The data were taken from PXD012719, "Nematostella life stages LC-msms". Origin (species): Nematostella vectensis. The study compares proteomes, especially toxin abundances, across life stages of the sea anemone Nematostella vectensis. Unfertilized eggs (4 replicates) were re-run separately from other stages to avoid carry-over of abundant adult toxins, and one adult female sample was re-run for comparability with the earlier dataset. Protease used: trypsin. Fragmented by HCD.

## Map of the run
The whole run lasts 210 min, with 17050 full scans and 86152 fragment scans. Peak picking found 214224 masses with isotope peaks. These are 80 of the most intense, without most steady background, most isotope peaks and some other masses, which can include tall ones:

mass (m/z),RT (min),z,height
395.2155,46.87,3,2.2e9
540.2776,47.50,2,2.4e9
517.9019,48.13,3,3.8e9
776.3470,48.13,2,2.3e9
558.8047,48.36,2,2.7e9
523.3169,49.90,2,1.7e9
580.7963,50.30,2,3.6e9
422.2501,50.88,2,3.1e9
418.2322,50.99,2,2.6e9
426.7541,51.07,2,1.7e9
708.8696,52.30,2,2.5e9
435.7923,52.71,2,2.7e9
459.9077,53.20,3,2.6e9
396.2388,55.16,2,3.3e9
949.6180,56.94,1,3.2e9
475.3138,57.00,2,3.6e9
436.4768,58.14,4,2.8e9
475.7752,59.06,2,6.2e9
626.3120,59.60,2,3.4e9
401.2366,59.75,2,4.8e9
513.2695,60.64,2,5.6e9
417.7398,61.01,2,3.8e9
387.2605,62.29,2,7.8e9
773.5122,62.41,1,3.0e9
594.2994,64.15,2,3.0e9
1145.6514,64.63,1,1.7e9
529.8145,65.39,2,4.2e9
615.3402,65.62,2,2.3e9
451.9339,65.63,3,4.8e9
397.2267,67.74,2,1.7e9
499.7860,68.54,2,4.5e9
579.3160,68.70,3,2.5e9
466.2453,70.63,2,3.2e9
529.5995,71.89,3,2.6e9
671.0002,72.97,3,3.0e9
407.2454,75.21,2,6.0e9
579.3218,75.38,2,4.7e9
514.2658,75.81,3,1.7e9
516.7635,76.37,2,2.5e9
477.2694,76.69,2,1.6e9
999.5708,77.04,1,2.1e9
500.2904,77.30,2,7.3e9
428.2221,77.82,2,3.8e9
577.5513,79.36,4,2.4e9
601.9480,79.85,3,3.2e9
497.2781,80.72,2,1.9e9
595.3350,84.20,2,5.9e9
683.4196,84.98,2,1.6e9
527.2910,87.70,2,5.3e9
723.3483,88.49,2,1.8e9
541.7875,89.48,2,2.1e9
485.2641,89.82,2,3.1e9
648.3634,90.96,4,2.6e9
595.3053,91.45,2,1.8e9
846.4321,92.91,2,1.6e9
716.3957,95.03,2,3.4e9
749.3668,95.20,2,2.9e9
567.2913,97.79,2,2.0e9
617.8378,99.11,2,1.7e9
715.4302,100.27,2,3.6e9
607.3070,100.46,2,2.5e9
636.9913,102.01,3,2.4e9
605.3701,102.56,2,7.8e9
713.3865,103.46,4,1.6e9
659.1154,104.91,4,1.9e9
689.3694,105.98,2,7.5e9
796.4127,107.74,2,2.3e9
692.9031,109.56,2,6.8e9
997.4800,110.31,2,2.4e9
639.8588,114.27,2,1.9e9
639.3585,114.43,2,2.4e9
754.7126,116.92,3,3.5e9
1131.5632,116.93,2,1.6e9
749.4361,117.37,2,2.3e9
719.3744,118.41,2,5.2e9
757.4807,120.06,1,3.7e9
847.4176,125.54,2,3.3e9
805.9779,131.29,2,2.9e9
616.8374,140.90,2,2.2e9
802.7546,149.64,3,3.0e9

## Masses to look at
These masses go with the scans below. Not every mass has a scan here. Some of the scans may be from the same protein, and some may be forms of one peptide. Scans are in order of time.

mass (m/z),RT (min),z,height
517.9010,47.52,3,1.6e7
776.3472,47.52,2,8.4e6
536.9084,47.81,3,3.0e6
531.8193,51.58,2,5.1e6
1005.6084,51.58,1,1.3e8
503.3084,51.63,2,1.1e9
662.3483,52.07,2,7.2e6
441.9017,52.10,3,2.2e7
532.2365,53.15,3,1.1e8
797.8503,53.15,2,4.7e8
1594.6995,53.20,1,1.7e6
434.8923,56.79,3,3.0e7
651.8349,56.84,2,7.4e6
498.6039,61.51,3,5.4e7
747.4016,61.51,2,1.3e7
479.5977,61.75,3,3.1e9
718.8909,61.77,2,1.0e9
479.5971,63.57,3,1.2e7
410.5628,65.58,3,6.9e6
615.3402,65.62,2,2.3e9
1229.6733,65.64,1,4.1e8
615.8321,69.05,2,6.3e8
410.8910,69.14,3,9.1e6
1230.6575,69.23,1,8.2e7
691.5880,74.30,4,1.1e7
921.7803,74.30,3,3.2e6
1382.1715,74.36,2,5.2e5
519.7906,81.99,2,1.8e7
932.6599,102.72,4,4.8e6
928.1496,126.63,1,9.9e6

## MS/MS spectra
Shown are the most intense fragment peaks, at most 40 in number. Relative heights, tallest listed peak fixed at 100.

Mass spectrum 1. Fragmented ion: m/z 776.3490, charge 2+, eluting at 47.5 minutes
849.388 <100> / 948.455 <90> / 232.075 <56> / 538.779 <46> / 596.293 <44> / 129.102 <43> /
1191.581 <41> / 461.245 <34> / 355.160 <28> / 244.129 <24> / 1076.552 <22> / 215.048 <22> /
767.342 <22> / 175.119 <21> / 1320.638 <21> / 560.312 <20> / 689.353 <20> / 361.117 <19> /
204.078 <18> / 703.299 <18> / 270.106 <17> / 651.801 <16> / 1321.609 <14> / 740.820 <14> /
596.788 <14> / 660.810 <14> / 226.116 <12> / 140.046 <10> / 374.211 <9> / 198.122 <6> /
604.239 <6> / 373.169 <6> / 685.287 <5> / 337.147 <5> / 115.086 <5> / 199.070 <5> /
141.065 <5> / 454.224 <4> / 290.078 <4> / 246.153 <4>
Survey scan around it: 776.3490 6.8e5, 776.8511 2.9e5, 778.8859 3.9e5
Ions assigned:
mz,ion
175.119,y1
204.078,a2
232.075,b2
244.129,internal DK
246.153,y2
290.078,internal C(cam)E
355.160,internal EDK-H2O
361.117,b3
373.169,internal EDK
374.211,y4
461.245,y5
538.779,y10^2
560.312,y6
596.293,y11^2
604.239,b5
651.801,y12-H2O^2
660.810,y12^2
685.287,b6-H2O
689.353,y7
703.299,b6
740.820,y13^2
767.342,p-H2O^2
849.388,y8
948.455,y9
1076.552,y10
1191.581,y11
1320.638,y12
Interpretation: AC(cam)EDKVC(cam)EVSGAAR
Posterior probability: 0.99
Protein: Vitellogenin (NEMVEDRAFT_v1g205229, A7S177)

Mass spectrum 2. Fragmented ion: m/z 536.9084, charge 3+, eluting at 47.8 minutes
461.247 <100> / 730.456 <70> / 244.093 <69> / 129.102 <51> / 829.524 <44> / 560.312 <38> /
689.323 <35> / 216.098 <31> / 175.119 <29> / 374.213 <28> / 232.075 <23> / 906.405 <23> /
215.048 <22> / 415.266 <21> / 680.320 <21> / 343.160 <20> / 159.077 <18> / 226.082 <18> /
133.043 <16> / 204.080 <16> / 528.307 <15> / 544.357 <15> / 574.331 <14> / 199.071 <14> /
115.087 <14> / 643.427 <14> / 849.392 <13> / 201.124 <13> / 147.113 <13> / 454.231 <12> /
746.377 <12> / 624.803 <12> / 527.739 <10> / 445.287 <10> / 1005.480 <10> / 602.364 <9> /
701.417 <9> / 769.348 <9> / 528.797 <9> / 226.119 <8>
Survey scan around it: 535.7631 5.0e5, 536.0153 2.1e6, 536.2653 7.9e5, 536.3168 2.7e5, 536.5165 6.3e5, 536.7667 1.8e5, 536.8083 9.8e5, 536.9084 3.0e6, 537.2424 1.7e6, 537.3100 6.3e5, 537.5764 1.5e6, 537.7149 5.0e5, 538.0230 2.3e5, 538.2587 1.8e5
Relative to scan 1, this peptide measures about 57.02 Da heavier. The peaks in common include scan 1's b2, y1, y4, y5 and y6. Moved by the same mass, divided by the ion's charge: scan 1's y7 to 746.377, y8 to 906.405, y9 to 1005.480, y11^2 to 624.803, y12^2 to 689.323.
Ions assigned:
mz,ion
133.043,C(cam) immonium
175.119,y1
204.080,a2
216.098,internal SGA
232.075,b2
374.213,y4
461.247,y5
560.312,y6
624.803,y11^2
680.320,y12-H2O^2
689.323,y12^2
746.377,y7
769.348,y13^2
906.405,y8
1005.480,y9
Interpretation: AC(cam)EDKVC(cam)E(cam)VSGAAR
Posterior probability: 0.90
Protein: Vitellogenin (NEMVEDRAFT_v1g205229, A7S177)

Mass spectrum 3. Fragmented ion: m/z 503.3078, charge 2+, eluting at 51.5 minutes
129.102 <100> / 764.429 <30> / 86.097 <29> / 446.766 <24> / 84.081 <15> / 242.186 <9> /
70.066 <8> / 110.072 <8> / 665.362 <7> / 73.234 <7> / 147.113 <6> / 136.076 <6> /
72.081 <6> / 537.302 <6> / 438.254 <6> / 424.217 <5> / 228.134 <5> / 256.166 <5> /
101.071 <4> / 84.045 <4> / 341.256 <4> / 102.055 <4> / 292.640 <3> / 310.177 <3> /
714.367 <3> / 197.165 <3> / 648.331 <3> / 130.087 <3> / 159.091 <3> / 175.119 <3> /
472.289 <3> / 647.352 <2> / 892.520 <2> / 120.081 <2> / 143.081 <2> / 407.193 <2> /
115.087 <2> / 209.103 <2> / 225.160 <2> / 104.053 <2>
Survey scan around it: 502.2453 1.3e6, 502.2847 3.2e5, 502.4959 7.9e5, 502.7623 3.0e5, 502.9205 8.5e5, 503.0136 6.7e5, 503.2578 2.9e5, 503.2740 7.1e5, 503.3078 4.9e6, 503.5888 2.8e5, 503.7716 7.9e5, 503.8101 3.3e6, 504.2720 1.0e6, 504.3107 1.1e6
Ions assigned:
mz,ion
72.081,V immonium
84.045,Q-NH3 immonium
84.081,K-NH3 immonium
86.097,L/I immonium
101.071,Q immonium
129.102,y1-H2O
130.087,y1-NH3
136.076,Y immonium
147.113,y1
225.160,b2-NH3
228.134,internal VQ
242.186,b2
310.177,y2
341.256,b3
407.193,y3-NH3
424.217,y3
438.254,y7-NH3^2
446.766,y7^2
537.302,y4
648.331,y5-NH3
665.362,y5
764.429,y6
892.520,y7
Interpretation: IKVQINYK
Posterior probability: 0.99
Protein: Vitellogenin (NEMVEDRAFT_v1g205229, A7S177)

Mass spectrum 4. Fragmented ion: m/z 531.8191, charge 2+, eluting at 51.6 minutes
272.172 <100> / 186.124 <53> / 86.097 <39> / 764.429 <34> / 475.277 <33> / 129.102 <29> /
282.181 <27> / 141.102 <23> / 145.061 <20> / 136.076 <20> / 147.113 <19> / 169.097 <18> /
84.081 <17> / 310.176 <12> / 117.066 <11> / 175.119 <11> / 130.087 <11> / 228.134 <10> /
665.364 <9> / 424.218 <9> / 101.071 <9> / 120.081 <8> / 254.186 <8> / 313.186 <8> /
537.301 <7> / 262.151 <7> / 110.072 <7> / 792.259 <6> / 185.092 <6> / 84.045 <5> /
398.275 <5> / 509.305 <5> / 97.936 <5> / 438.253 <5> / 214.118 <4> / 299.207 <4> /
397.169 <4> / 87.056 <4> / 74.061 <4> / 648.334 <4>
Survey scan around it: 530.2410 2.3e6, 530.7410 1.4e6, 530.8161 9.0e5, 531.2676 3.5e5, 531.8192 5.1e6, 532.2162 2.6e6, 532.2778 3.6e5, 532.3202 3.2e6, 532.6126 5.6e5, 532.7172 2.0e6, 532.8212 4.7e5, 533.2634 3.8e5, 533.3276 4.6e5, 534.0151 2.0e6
Compared with scan 3, the neutral mass is about 57.02 Da heavier. Recurring here: that scan's y1, y2, y3, y4, y5 and y6. Moved by the same mass, divided by the ion's charge: that scan's b2 to 299.207, b3 to 398.275, y7^2 to 475.277.
Ions assigned:
mz,ion
84.045,Q-NH3 immonium
84.081,K-NH3 immonium
86.097,L/I immonium
87.056,N immonium
101.071,Q immonium
129.102,y1-H2O
130.087,y1-NH3
136.076,Y immonium
147.113,y1
282.181,b2-NH3
299.207,b2
310.176,y2
398.275,b3
424.218,y3
475.277,y7^2
509.305,b4-NH3
537.301,y4
648.334,y5-NH3
665.364,y5
764.429,y6
Interpretation: IK(cam)VQINYK
Posterior probability: 0.85
Could also be: (cam)-IKVQINYK, probability 0.05
Too few site-determining ions to place the modification firmly.
Protein: Vitellogenin (NEMVEDRAFT_v1g205229, A7S177)

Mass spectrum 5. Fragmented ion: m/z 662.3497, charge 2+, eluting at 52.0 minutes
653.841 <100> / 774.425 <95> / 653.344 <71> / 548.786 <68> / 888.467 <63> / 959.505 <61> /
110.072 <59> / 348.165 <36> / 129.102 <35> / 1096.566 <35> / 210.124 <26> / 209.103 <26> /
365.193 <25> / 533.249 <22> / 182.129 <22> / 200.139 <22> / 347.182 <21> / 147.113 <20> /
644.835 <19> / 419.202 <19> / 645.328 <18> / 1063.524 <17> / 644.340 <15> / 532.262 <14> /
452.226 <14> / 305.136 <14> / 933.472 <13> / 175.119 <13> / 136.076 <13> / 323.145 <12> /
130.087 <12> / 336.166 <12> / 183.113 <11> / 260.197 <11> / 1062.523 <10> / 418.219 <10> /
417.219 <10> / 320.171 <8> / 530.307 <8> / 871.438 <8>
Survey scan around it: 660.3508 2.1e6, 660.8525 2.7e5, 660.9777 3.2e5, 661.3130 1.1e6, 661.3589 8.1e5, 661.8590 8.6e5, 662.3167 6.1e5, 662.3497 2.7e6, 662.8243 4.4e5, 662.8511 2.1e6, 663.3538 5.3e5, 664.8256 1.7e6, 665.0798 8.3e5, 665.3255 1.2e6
Ions assigned:
mz,ion
110.072,H immonium
175.119,y1
200.139,a2
209.103,internal HA
210.124,b2-H2O
323.145,internal HAN
347.182,b3-H2O
348.165,b3-NH3
365.193,b3
417.219,y3
418.219,b4-H2O
419.202,b4-NH3
530.307,y4
532.262,b5-H2O
533.249,b5-NH3
548.786,y9^2
653.344,p-H2O^2
653.841,p-NH3^2
774.425,y6
871.438,y7-NH3
888.467,y7
959.505,y8
1096.566,y9
Interpretation: QVHANPFLQNR
Posterior probability: 0.99
Protein: Vitellogenin (NEMVEDRAFT_v1g205229, A7S177)

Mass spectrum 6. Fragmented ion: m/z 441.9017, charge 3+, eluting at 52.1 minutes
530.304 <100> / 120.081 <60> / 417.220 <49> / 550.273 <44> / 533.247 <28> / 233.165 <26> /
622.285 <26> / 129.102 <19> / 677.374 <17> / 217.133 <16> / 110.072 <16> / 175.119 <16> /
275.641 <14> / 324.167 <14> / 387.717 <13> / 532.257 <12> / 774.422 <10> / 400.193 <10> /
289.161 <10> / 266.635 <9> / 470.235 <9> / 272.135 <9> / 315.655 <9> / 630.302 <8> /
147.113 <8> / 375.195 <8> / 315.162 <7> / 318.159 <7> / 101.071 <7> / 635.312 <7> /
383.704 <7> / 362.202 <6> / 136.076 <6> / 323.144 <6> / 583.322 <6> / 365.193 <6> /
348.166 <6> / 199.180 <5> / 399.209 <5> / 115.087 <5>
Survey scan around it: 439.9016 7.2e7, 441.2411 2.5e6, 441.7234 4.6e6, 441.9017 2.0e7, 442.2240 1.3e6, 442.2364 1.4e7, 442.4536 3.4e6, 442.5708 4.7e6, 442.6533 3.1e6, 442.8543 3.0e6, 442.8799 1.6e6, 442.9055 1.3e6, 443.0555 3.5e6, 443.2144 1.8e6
Same neutral mass as scan 5, at another charge and at about the same time. Recurring here: scan 5's b3, y1, y3, y4 and y6.
Ions assigned:
mz,ion
101.071,a1
110.072,H immonium
120.081,F immonium
175.119,y1
266.635,b5-H2O^2
272.135,y2-NH3
275.641,b5^2
289.161,y2
315.162,b6-H2O^2
315.655,b6-NH3^2
323.144,internal HAN
324.167,b6^2
348.166,b3-NH3
365.193,b3
387.717,y6^2
399.209,y3-H2O
400.193,y3-NH3
417.220,y3
530.304,y4
532.257,b5-H2O
533.247,b5-NH3
550.273,b5
630.302,b6-NH3
677.374,y5
774.422,y6
Interpretation: QVHANPFLQNR
Posterior probability: 0.99
Protein: Vitellogenin (NEMVEDRAFT_v1g205229, A7S177)

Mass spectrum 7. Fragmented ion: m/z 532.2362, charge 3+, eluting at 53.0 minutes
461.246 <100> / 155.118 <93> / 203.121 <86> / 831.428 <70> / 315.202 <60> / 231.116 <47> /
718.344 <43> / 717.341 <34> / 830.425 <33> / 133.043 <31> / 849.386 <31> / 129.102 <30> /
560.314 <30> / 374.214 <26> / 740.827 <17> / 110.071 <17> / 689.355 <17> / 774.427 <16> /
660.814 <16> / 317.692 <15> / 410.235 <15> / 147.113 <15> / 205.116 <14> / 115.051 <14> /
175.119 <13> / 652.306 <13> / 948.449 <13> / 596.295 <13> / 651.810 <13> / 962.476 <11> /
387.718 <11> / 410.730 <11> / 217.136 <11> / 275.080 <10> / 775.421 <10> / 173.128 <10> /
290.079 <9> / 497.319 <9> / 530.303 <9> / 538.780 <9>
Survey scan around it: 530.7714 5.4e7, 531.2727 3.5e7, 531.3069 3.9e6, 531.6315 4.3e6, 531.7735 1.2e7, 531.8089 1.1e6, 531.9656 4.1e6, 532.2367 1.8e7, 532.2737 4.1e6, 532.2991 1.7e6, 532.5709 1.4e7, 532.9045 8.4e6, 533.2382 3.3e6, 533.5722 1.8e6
Relative to scan 2, the neutral mass is about 14.02 Da lighter. Recurring here: that scan's y1, y4, y5 and y6.
Ions assigned:
mz,ion
115.051,b1
133.043,C(cam) immonium
175.119,y1
275.080,b2
374.214,y4
461.246,y5
538.780,y10^2
560.314,y6
596.295,y11^2
651.810,y12-H2O^2
652.306,y12-NH3^2
660.814,y12^2
689.355,y7
740.827,y13^2
849.386,y8
948.449,y9
Interpretation: (carb)-AC(cam)EDKVC(cam)EVSGAAR
Posterior probability: 0.85
Protein: Vitellogenin (NEMVEDRAFT_v1g205229, A7S177)

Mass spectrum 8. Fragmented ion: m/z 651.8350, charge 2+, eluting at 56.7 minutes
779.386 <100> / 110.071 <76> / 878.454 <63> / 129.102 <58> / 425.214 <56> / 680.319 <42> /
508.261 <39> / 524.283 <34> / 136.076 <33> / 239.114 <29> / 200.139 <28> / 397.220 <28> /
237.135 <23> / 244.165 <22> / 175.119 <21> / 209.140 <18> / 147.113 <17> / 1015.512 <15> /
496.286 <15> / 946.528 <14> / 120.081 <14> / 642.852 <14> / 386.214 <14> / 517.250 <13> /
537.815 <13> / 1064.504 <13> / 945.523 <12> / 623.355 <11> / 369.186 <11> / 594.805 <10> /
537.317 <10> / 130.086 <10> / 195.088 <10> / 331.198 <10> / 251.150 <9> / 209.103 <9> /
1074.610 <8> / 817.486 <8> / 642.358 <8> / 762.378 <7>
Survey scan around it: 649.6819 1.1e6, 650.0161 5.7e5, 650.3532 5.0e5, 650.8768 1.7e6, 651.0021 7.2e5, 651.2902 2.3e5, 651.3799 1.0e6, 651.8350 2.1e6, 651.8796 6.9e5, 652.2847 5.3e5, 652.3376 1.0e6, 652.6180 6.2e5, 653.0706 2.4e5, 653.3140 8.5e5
Ions assigned:
mz,ion
110.071,H immonium
136.076,Y immonium
175.119,y1
209.140,internal HV-CO
237.135,internal HV
251.150,internal LH
369.186,y3-NH3
386.214,y3
397.220,a4
425.214,b4
496.286,a5
508.261,y8^2
517.250,y4
524.283,b5
623.355,b6
680.319,y5
779.386,y6
878.454,y7
1015.512,y8
Interpretation: SSLHVVYMPNR
Posterior probability: 0.99
Protein: Vitellogenin (NEMVEDRAFT_v1g205229, A7S177)

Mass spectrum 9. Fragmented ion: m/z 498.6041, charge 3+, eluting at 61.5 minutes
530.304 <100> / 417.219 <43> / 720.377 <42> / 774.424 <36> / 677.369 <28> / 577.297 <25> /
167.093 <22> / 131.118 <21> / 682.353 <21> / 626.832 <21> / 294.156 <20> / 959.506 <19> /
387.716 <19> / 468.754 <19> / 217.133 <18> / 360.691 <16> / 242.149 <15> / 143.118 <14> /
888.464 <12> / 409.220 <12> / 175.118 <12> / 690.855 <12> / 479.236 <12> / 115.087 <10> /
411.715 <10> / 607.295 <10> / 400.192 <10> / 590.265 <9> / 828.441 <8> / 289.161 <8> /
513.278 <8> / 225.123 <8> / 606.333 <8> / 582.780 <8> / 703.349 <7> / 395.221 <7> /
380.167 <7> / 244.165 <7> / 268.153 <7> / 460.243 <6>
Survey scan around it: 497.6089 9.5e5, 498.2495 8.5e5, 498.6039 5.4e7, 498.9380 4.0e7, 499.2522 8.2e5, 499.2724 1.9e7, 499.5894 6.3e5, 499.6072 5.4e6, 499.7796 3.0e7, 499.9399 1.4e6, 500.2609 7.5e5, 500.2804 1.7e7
Relative to scan 5, this peptide measures about 170.11 Da heavier. Shared peaks include that scan's y1, y3, y4, y6, y7 and y8.
Ions assigned:
mz,ion
175.118,y1
225.123,b2-NH3
242.149,b2
268.153,b4^2
289.161,y2
294.156,internal VH(cam)
360.691,b6^2
380.167,internal H(cam)AN
387.716,y6^2
400.192,y3-NH3
409.220,b7^2
417.219,y3
479.236,internal VH(cam)AN
513.278,y4-NH3
530.304,y4
577.297,y9^2
606.333,b5
626.832,y10^2
677.369,y5
682.353,y11-NH3^2
690.855,y11^2
703.349,b6-NH3
720.377,b6
774.424,y6
888.464,y7
959.506,y8
Interpretation: IQVH(cam)ANPFLQNR
Posterior probability: 0.90
Protein: Vitellogenin (NEMVEDRAFT_v1g205229, A7S177)

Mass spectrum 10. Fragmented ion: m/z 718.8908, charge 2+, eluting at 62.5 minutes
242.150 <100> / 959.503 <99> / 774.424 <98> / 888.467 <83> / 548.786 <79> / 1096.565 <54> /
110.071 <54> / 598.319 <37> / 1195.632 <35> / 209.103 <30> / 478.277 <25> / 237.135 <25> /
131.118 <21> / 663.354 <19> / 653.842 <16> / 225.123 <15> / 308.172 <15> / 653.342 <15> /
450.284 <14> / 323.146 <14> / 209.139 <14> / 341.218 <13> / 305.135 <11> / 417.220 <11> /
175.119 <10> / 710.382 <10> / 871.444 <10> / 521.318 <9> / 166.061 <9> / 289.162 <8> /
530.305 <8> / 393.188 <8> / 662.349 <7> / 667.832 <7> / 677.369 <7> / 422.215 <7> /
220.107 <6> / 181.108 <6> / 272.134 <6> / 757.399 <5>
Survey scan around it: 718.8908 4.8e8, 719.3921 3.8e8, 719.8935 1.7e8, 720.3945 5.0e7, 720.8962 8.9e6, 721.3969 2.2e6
Compared with scan 9, the neutral mass is about 57.02 Da lighter. The peaks in common include that scan's y1, y2, y3, y4, y5, y6, y7 and y8. Moved by the same mass, divided by the ion's charge: scan 9's b6 to 663.354, y9^2 to 548.786, y10^2 to 598.319, y11^2 to 662.349.
Ions assigned:
mz,ion
110.071,H immonium
175.119,y1
181.108,internal HA-CO
209.103,internal HA
209.139,internal VH-CO
225.123,b2-NH3
237.135,internal VH
242.150,b2
272.134,y2-NH3
289.162,y2
308.172,internal VHA
323.146,internal HAN
341.218,b3
417.220,y3
422.215,internal VHAN
450.284,a4
478.277,b4
530.305,y4
548.786,y9^2
598.319,y10^2
653.842,y11-NH3^2
662.349,y11^2
663.354,b6
677.369,y5
710.382,p-NH3^2
757.399,y6-NH3
774.424,y6
871.444,y7-NH3
888.467,y7
959.503,y8
1096.565,y9
1195.632,y10
Interpretation: IQVHANPFLQNR
Posterior probability: 0.99
Protein: Vitellogenin (NEMVEDRAFT_v1g205229, A7S177)

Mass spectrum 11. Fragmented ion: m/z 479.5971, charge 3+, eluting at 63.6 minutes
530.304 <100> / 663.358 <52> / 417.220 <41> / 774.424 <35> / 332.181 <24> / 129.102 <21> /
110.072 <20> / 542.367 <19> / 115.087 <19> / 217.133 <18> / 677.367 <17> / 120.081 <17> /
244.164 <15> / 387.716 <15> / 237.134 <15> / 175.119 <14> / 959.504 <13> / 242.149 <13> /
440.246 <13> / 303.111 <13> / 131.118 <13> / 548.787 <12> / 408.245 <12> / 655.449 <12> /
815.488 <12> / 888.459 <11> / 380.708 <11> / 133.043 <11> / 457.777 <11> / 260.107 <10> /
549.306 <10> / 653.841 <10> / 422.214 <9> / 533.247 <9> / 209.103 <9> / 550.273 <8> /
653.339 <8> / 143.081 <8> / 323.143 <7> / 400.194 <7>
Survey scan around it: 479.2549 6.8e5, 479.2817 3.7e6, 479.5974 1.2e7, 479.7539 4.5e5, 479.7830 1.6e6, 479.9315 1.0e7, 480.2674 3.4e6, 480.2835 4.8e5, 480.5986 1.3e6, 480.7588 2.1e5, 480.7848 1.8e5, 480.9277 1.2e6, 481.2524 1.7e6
Same neutral mass as scan 10, in a different charge state. The peaks in common include that scan's y1, y3, y4, y5, y6, y7, y8 and y9^2.
Ions assigned:
mz,ion
110.072,H immonium
120.081,F immonium
175.119,y1
209.103,internal HA
237.134,internal VH
242.149,b2
323.143,internal HAN
332.181,b6^2
380.708,b7^2
387.716,y6^2
400.194,y3-NH3
417.220,y3
422.214,internal VHAN
530.304,y4
548.787,y9^2
549.306,b5
653.841,y11-NH3^2
663.358,b6
677.367,y5
774.424,y6
888.459,y7
959.504,y8
Interpretation: IQVHANPFLQNR
Posterior probability: 0.99
Protein: Vitellogenin (NEMVEDRAFT_v1g205229, A7S177)

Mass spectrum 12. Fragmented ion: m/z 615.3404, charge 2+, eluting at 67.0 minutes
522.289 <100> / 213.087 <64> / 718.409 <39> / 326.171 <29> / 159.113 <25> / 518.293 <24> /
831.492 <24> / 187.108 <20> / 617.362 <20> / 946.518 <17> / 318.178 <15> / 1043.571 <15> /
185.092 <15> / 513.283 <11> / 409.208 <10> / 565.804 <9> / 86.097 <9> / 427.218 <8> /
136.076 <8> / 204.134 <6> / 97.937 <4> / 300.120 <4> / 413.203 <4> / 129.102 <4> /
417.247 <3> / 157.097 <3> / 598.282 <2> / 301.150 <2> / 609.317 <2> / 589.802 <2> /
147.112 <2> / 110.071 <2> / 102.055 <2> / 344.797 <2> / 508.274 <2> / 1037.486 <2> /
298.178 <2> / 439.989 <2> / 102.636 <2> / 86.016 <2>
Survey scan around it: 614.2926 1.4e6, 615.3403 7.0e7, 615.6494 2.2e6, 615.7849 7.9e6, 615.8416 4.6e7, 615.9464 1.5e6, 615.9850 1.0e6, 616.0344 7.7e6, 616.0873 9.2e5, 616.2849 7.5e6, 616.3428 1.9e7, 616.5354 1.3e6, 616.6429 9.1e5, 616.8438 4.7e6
Ions assigned:
mz,ion
86.097,L/I immonium
129.102,y1-H2O
147.112,y1
157.097,internal SP-CO
159.113,a2
185.092,internal SP
187.108,b2
204.134,y2
213.087,internal PD
300.120,internal SPD
301.150,y3-NH3
318.178,y3
326.171,internal PDL
413.203,internal SPDL
417.247,y4
427.218,internal PDLT
513.283,y10-H2O^2
518.293,y5
522.289,y10^2
565.804,y11^2
617.362,y6
718.409,y7
831.492,y8
946.518,y9
1043.571,y10
Interpretation: VSPDLTVTVNGK
Posterior probability: 0.99
Protein: Vitellogenin (NEMVEDRAFT_v1g205229, A7S177)

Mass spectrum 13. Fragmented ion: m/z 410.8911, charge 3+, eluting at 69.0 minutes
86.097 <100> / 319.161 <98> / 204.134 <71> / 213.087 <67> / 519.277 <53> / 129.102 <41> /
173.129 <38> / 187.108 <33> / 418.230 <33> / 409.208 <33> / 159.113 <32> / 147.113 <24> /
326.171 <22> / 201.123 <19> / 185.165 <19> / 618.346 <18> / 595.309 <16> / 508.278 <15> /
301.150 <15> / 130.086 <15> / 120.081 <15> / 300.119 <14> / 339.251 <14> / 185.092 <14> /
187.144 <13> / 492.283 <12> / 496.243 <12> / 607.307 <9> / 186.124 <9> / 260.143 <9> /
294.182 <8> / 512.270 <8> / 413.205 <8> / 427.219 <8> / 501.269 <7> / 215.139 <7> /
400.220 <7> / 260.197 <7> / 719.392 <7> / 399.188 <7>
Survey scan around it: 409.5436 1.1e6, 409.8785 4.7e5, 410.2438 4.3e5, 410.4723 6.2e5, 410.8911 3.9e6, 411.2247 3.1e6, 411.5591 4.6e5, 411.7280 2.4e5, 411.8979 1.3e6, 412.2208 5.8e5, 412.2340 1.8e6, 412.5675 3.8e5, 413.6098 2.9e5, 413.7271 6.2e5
Relative to scan 12, the neutral mass is about 0.99 Da heavier. Recurring here: that scan's b2, y1 and y2. Moved by the same mass: that scan's y3 to 319.161, y4 to 418.230, y5 to 519.277, y6 to 618.346, y7 to 719.392.
Ions assigned:
mz,ion
86.097,L/I immonium
129.102,y1-H2O
130.086,y1-NH3
147.113,y1
159.113,a2
173.129,internal TV-CO
185.092,internal SP
186.124,y2-H2O
187.108,b2
187.144,internal LT-CO
201.123,internal TV
204.134,y2
213.087,internal PD
215.139,internal LT
260.143,y5^2
300.119,internal SPD
301.150,y3-H2O
319.161,y3
326.171,internal PDL
399.188,b4
400.220,y4-H2O
413.205,internal SPDL
418.230,y4
427.219,internal PDLT
501.269,y5-H2O
512.270,b5
519.277,y5
595.309,b6-H2O
618.346,y6
719.392,y7
Interpretation: VSPDLTVTVN(deam)GK
Posterior probability: 0.99
Protein: Vitellogenin (NEMVEDRAFT_v1g205229, A7S177)

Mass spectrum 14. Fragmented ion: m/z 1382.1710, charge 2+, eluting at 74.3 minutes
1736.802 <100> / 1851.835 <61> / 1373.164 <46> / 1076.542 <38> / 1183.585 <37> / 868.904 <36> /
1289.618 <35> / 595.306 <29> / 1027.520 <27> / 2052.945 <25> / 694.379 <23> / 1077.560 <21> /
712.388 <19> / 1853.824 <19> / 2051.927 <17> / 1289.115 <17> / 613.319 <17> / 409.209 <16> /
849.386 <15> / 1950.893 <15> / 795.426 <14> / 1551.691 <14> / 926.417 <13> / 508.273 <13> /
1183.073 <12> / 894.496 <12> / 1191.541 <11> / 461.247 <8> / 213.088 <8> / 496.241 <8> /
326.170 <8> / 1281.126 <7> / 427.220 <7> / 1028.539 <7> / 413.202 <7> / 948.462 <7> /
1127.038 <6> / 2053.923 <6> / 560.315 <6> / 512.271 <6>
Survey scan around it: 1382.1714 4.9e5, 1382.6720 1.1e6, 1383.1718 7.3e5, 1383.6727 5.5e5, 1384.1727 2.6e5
Relative to scan 13, this peptide measures about 1532.68 Da heavier. Shared peaks include that scan's b5. Moved by the same mass: that scan's y2 to 1736.802 (y16 here), y3 to 1851.835 (y17 here), y4 to 1950.893 (y18 here), y5 to 2051.927 (y19 here).
Ions assigned:
mz,ion
213.088,internal PD
326.170,internal PDL
413.202,internal SPDL
427.220,internal PDLT
461.247,y5
512.271,b5
560.315,y6
595.306,b6-H2O
613.319,b6
694.379,b7-H2O
712.388,b7
795.426,b8-H2O
849.386,y8
868.904,y16^2
894.496,b9-H2O
926.417,y17^2
948.462,y9
1027.520,b10
1076.542,y10
1183.073,y22^2
1289.115,y24^2
1289.618,y24^2 M+1
1373.164,p-H2O^2
1551.691,y14
1736.802,y16
1851.835,y17
1950.893,y18
2051.927,y19
2052.945,y19 M+1
Interpretation: VSPDLTVTVN(deam)GKAC(cam)EDKVC(cam)EVSGAAR
Posterior probability: 0.99
Protein: Vitellogenin (NEMVEDRAFT_v1g205229, A7S177)

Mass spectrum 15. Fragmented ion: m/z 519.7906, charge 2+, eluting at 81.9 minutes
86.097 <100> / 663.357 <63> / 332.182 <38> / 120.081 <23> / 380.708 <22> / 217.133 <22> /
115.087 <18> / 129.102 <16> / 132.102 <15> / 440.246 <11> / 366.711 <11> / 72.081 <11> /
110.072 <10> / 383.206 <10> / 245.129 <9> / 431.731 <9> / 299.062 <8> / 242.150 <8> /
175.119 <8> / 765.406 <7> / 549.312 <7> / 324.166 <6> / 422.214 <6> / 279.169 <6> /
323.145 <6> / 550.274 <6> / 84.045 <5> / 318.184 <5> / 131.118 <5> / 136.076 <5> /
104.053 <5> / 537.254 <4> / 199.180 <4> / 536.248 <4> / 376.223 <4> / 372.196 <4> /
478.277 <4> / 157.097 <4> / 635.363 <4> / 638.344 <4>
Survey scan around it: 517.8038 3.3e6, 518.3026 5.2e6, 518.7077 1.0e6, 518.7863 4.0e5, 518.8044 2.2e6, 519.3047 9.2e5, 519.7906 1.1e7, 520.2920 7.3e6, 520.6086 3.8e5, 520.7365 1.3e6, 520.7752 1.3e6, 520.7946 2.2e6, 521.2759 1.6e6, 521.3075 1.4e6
Compared with scan 10, the neutral mass is about 398.20 Da lighter. The peaks in common include that scan's b2, b4 and b6. Shifted by that mass: scan 10's y4 to 132.102 (y1 here), y5 to 279.169 (y2 here), y6 to 376.223 (y3 here).
Ions assigned:
mz,ion
72.081,V immonium
84.045,Q-NH3 immonium
86.097,L/I immonium
110.072,H immonium
120.081,F immonium
132.102,y1
217.133,internal PF-CO
242.150,b2
245.129,internal PF
279.169,y2
323.145,internal HAN
332.182,b6^2
372.196,b7-NH3^2
376.223,y3
380.708,b7^2
422.214,internal VHAN
478.277,b4
549.312,b5
635.363,a6
663.357,b6
Interpretation: IQVHANPFL
Posterior probability: 0.99
Protein: Vitellogenin (NEMVEDRAFT_v1g205229, A7S177)

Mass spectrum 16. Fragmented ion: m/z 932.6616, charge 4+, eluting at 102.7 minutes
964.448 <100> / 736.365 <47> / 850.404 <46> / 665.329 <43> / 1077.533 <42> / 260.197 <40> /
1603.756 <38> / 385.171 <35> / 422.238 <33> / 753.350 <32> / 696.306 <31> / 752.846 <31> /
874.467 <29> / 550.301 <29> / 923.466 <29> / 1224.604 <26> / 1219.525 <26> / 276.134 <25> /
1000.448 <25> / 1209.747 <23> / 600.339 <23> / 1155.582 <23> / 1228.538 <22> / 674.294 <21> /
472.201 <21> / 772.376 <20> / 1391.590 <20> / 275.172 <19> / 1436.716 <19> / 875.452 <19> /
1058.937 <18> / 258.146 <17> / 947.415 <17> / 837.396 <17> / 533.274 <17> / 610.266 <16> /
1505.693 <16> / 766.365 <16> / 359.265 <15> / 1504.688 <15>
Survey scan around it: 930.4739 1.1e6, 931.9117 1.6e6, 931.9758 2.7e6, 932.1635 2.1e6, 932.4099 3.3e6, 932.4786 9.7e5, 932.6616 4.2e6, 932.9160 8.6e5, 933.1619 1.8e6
Ions assigned:
mz,ion
258.146,y2-NH3
275.172,y2
276.134,internal FQ
385.171,internal PTGE
422.238,y3
533.274,y4-NH3
550.301,y4
600.339,b5
610.266,b11^2
665.329,y5
674.294,b12^2
736.365,y6
772.376,b7
850.404,y7
947.415,y8-NH3
964.448,y8
1058.937,b18^2
1077.533,y9
1219.525,b11
1224.604,y10
Interpretation: LRGLC(cam)GDM(ox)NGEQYDEFQSPTGEFLNNADQFQK with an M+3 precursor
Posterior probability: 0.85
Protein: Vitellogenin (NEMVEDRAFT_v1g205229, A7S177)

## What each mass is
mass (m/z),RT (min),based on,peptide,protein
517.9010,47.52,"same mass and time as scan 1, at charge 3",AC(cam)EDKVC(cam)EVSGAAR,Vitellogenin (A7S177)
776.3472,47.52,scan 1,AC(cam)EDKVC(cam)EVSGAAR,Vitellogenin (A7S177)
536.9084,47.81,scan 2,AC(cam)EDKVC(cam)E(cam)VSGAAR,Vitellogenin (A7S177)
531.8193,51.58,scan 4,IK(cam)VQINYK (site uncertain),Vitellogenin (A7S177)
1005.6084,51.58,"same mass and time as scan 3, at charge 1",IKVQINYK,Vitellogenin (A7S177)
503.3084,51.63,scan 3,IKVQINYK,Vitellogenin (A7S177)
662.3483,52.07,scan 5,QVHANPFLQNR,Vitellogenin (A7S177)
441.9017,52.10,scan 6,QVHANPFLQNR,Vitellogenin (A7S177)
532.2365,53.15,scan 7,(carb)-AC(cam)EDKVC(cam)EVSGAAR,Vitellogenin (A7S177)
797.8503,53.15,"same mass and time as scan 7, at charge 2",(carb)-AC(cam)EDKVC(cam)EVSGAAR,Vitellogenin (A7S177)
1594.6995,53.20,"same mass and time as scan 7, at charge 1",(carb)-AC(cam)EDKVC(cam)EVSGAAR,Vitellogenin (A7S177)
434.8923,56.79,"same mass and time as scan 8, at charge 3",SSLHVVYMPNR,Vitellogenin (A7S177)
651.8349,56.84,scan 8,SSLHVVYMPNR,Vitellogenin (A7S177)
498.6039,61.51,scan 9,IQVH(cam)ANPFLQNR,Vitellogenin (A7S177)
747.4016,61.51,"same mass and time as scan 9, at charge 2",IQVH(cam)ANPFLQNR,Vitellogenin (A7S177)
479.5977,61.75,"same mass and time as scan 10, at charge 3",IQVHANPFLQNR,Vitellogenin (A7S177)
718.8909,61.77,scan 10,IQVHANPFLQNR,Vitellogenin (A7S177)
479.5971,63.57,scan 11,IQVHANPFLQNR,Vitellogenin (A7S177)
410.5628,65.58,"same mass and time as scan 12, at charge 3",VSPDLTVTVNGK,Vitellogenin (A7S177)
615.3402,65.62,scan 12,VSPDLTVTVNGK,Vitellogenin (A7S177)
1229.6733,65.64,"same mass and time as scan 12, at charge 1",VSPDLTVTVNGK,Vitellogenin (A7S177)
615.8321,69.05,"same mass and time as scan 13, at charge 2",VSPDLTVTVN(deam)GK,Vitellogenin (A7S177)
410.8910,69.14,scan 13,VSPDLTVTVN(deam)GK,Vitellogenin (A7S177)
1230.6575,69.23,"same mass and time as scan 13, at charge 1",VSPDLTVTVN(deam)GK,Vitellogenin (A7S177)
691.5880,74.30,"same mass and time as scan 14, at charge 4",VSPDLTVTVN(deam)GKAC(cam)EDKVC(cam)EVSGAAR,Vitellogenin (A7S177)
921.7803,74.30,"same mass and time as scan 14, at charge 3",VSPDLTVTVN(deam)GKAC(cam)EDKVC(cam)EVSGAAR,Vitellogenin (A7S177)
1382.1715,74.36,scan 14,VSPDLTVTVN(deam)GKAC(cam)EDKVC(cam)EVSGAAR,Vitellogenin (A7S177)
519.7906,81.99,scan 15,IQVHANPFL,Vitellogenin (A7S177)
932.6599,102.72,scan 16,LRGLC(cam)GDM(ox)NGEQYDEFQSPTGEFLNNADQFQK with an M+3 precursor,Vitellogenin (A7S177)
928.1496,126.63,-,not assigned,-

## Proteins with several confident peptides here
- Scans 1, 2, 3, 4, 5, 6, 7, 8, 9, 10, 11, 12, 13, 14, 15 and 16: 9 peptides of Vitellogenin (NEMVEDRAFT_v1g205229, A7S177). These scans cover residues 1386-1411, 1419-1426 and 1428-1482 of its 1488 residues.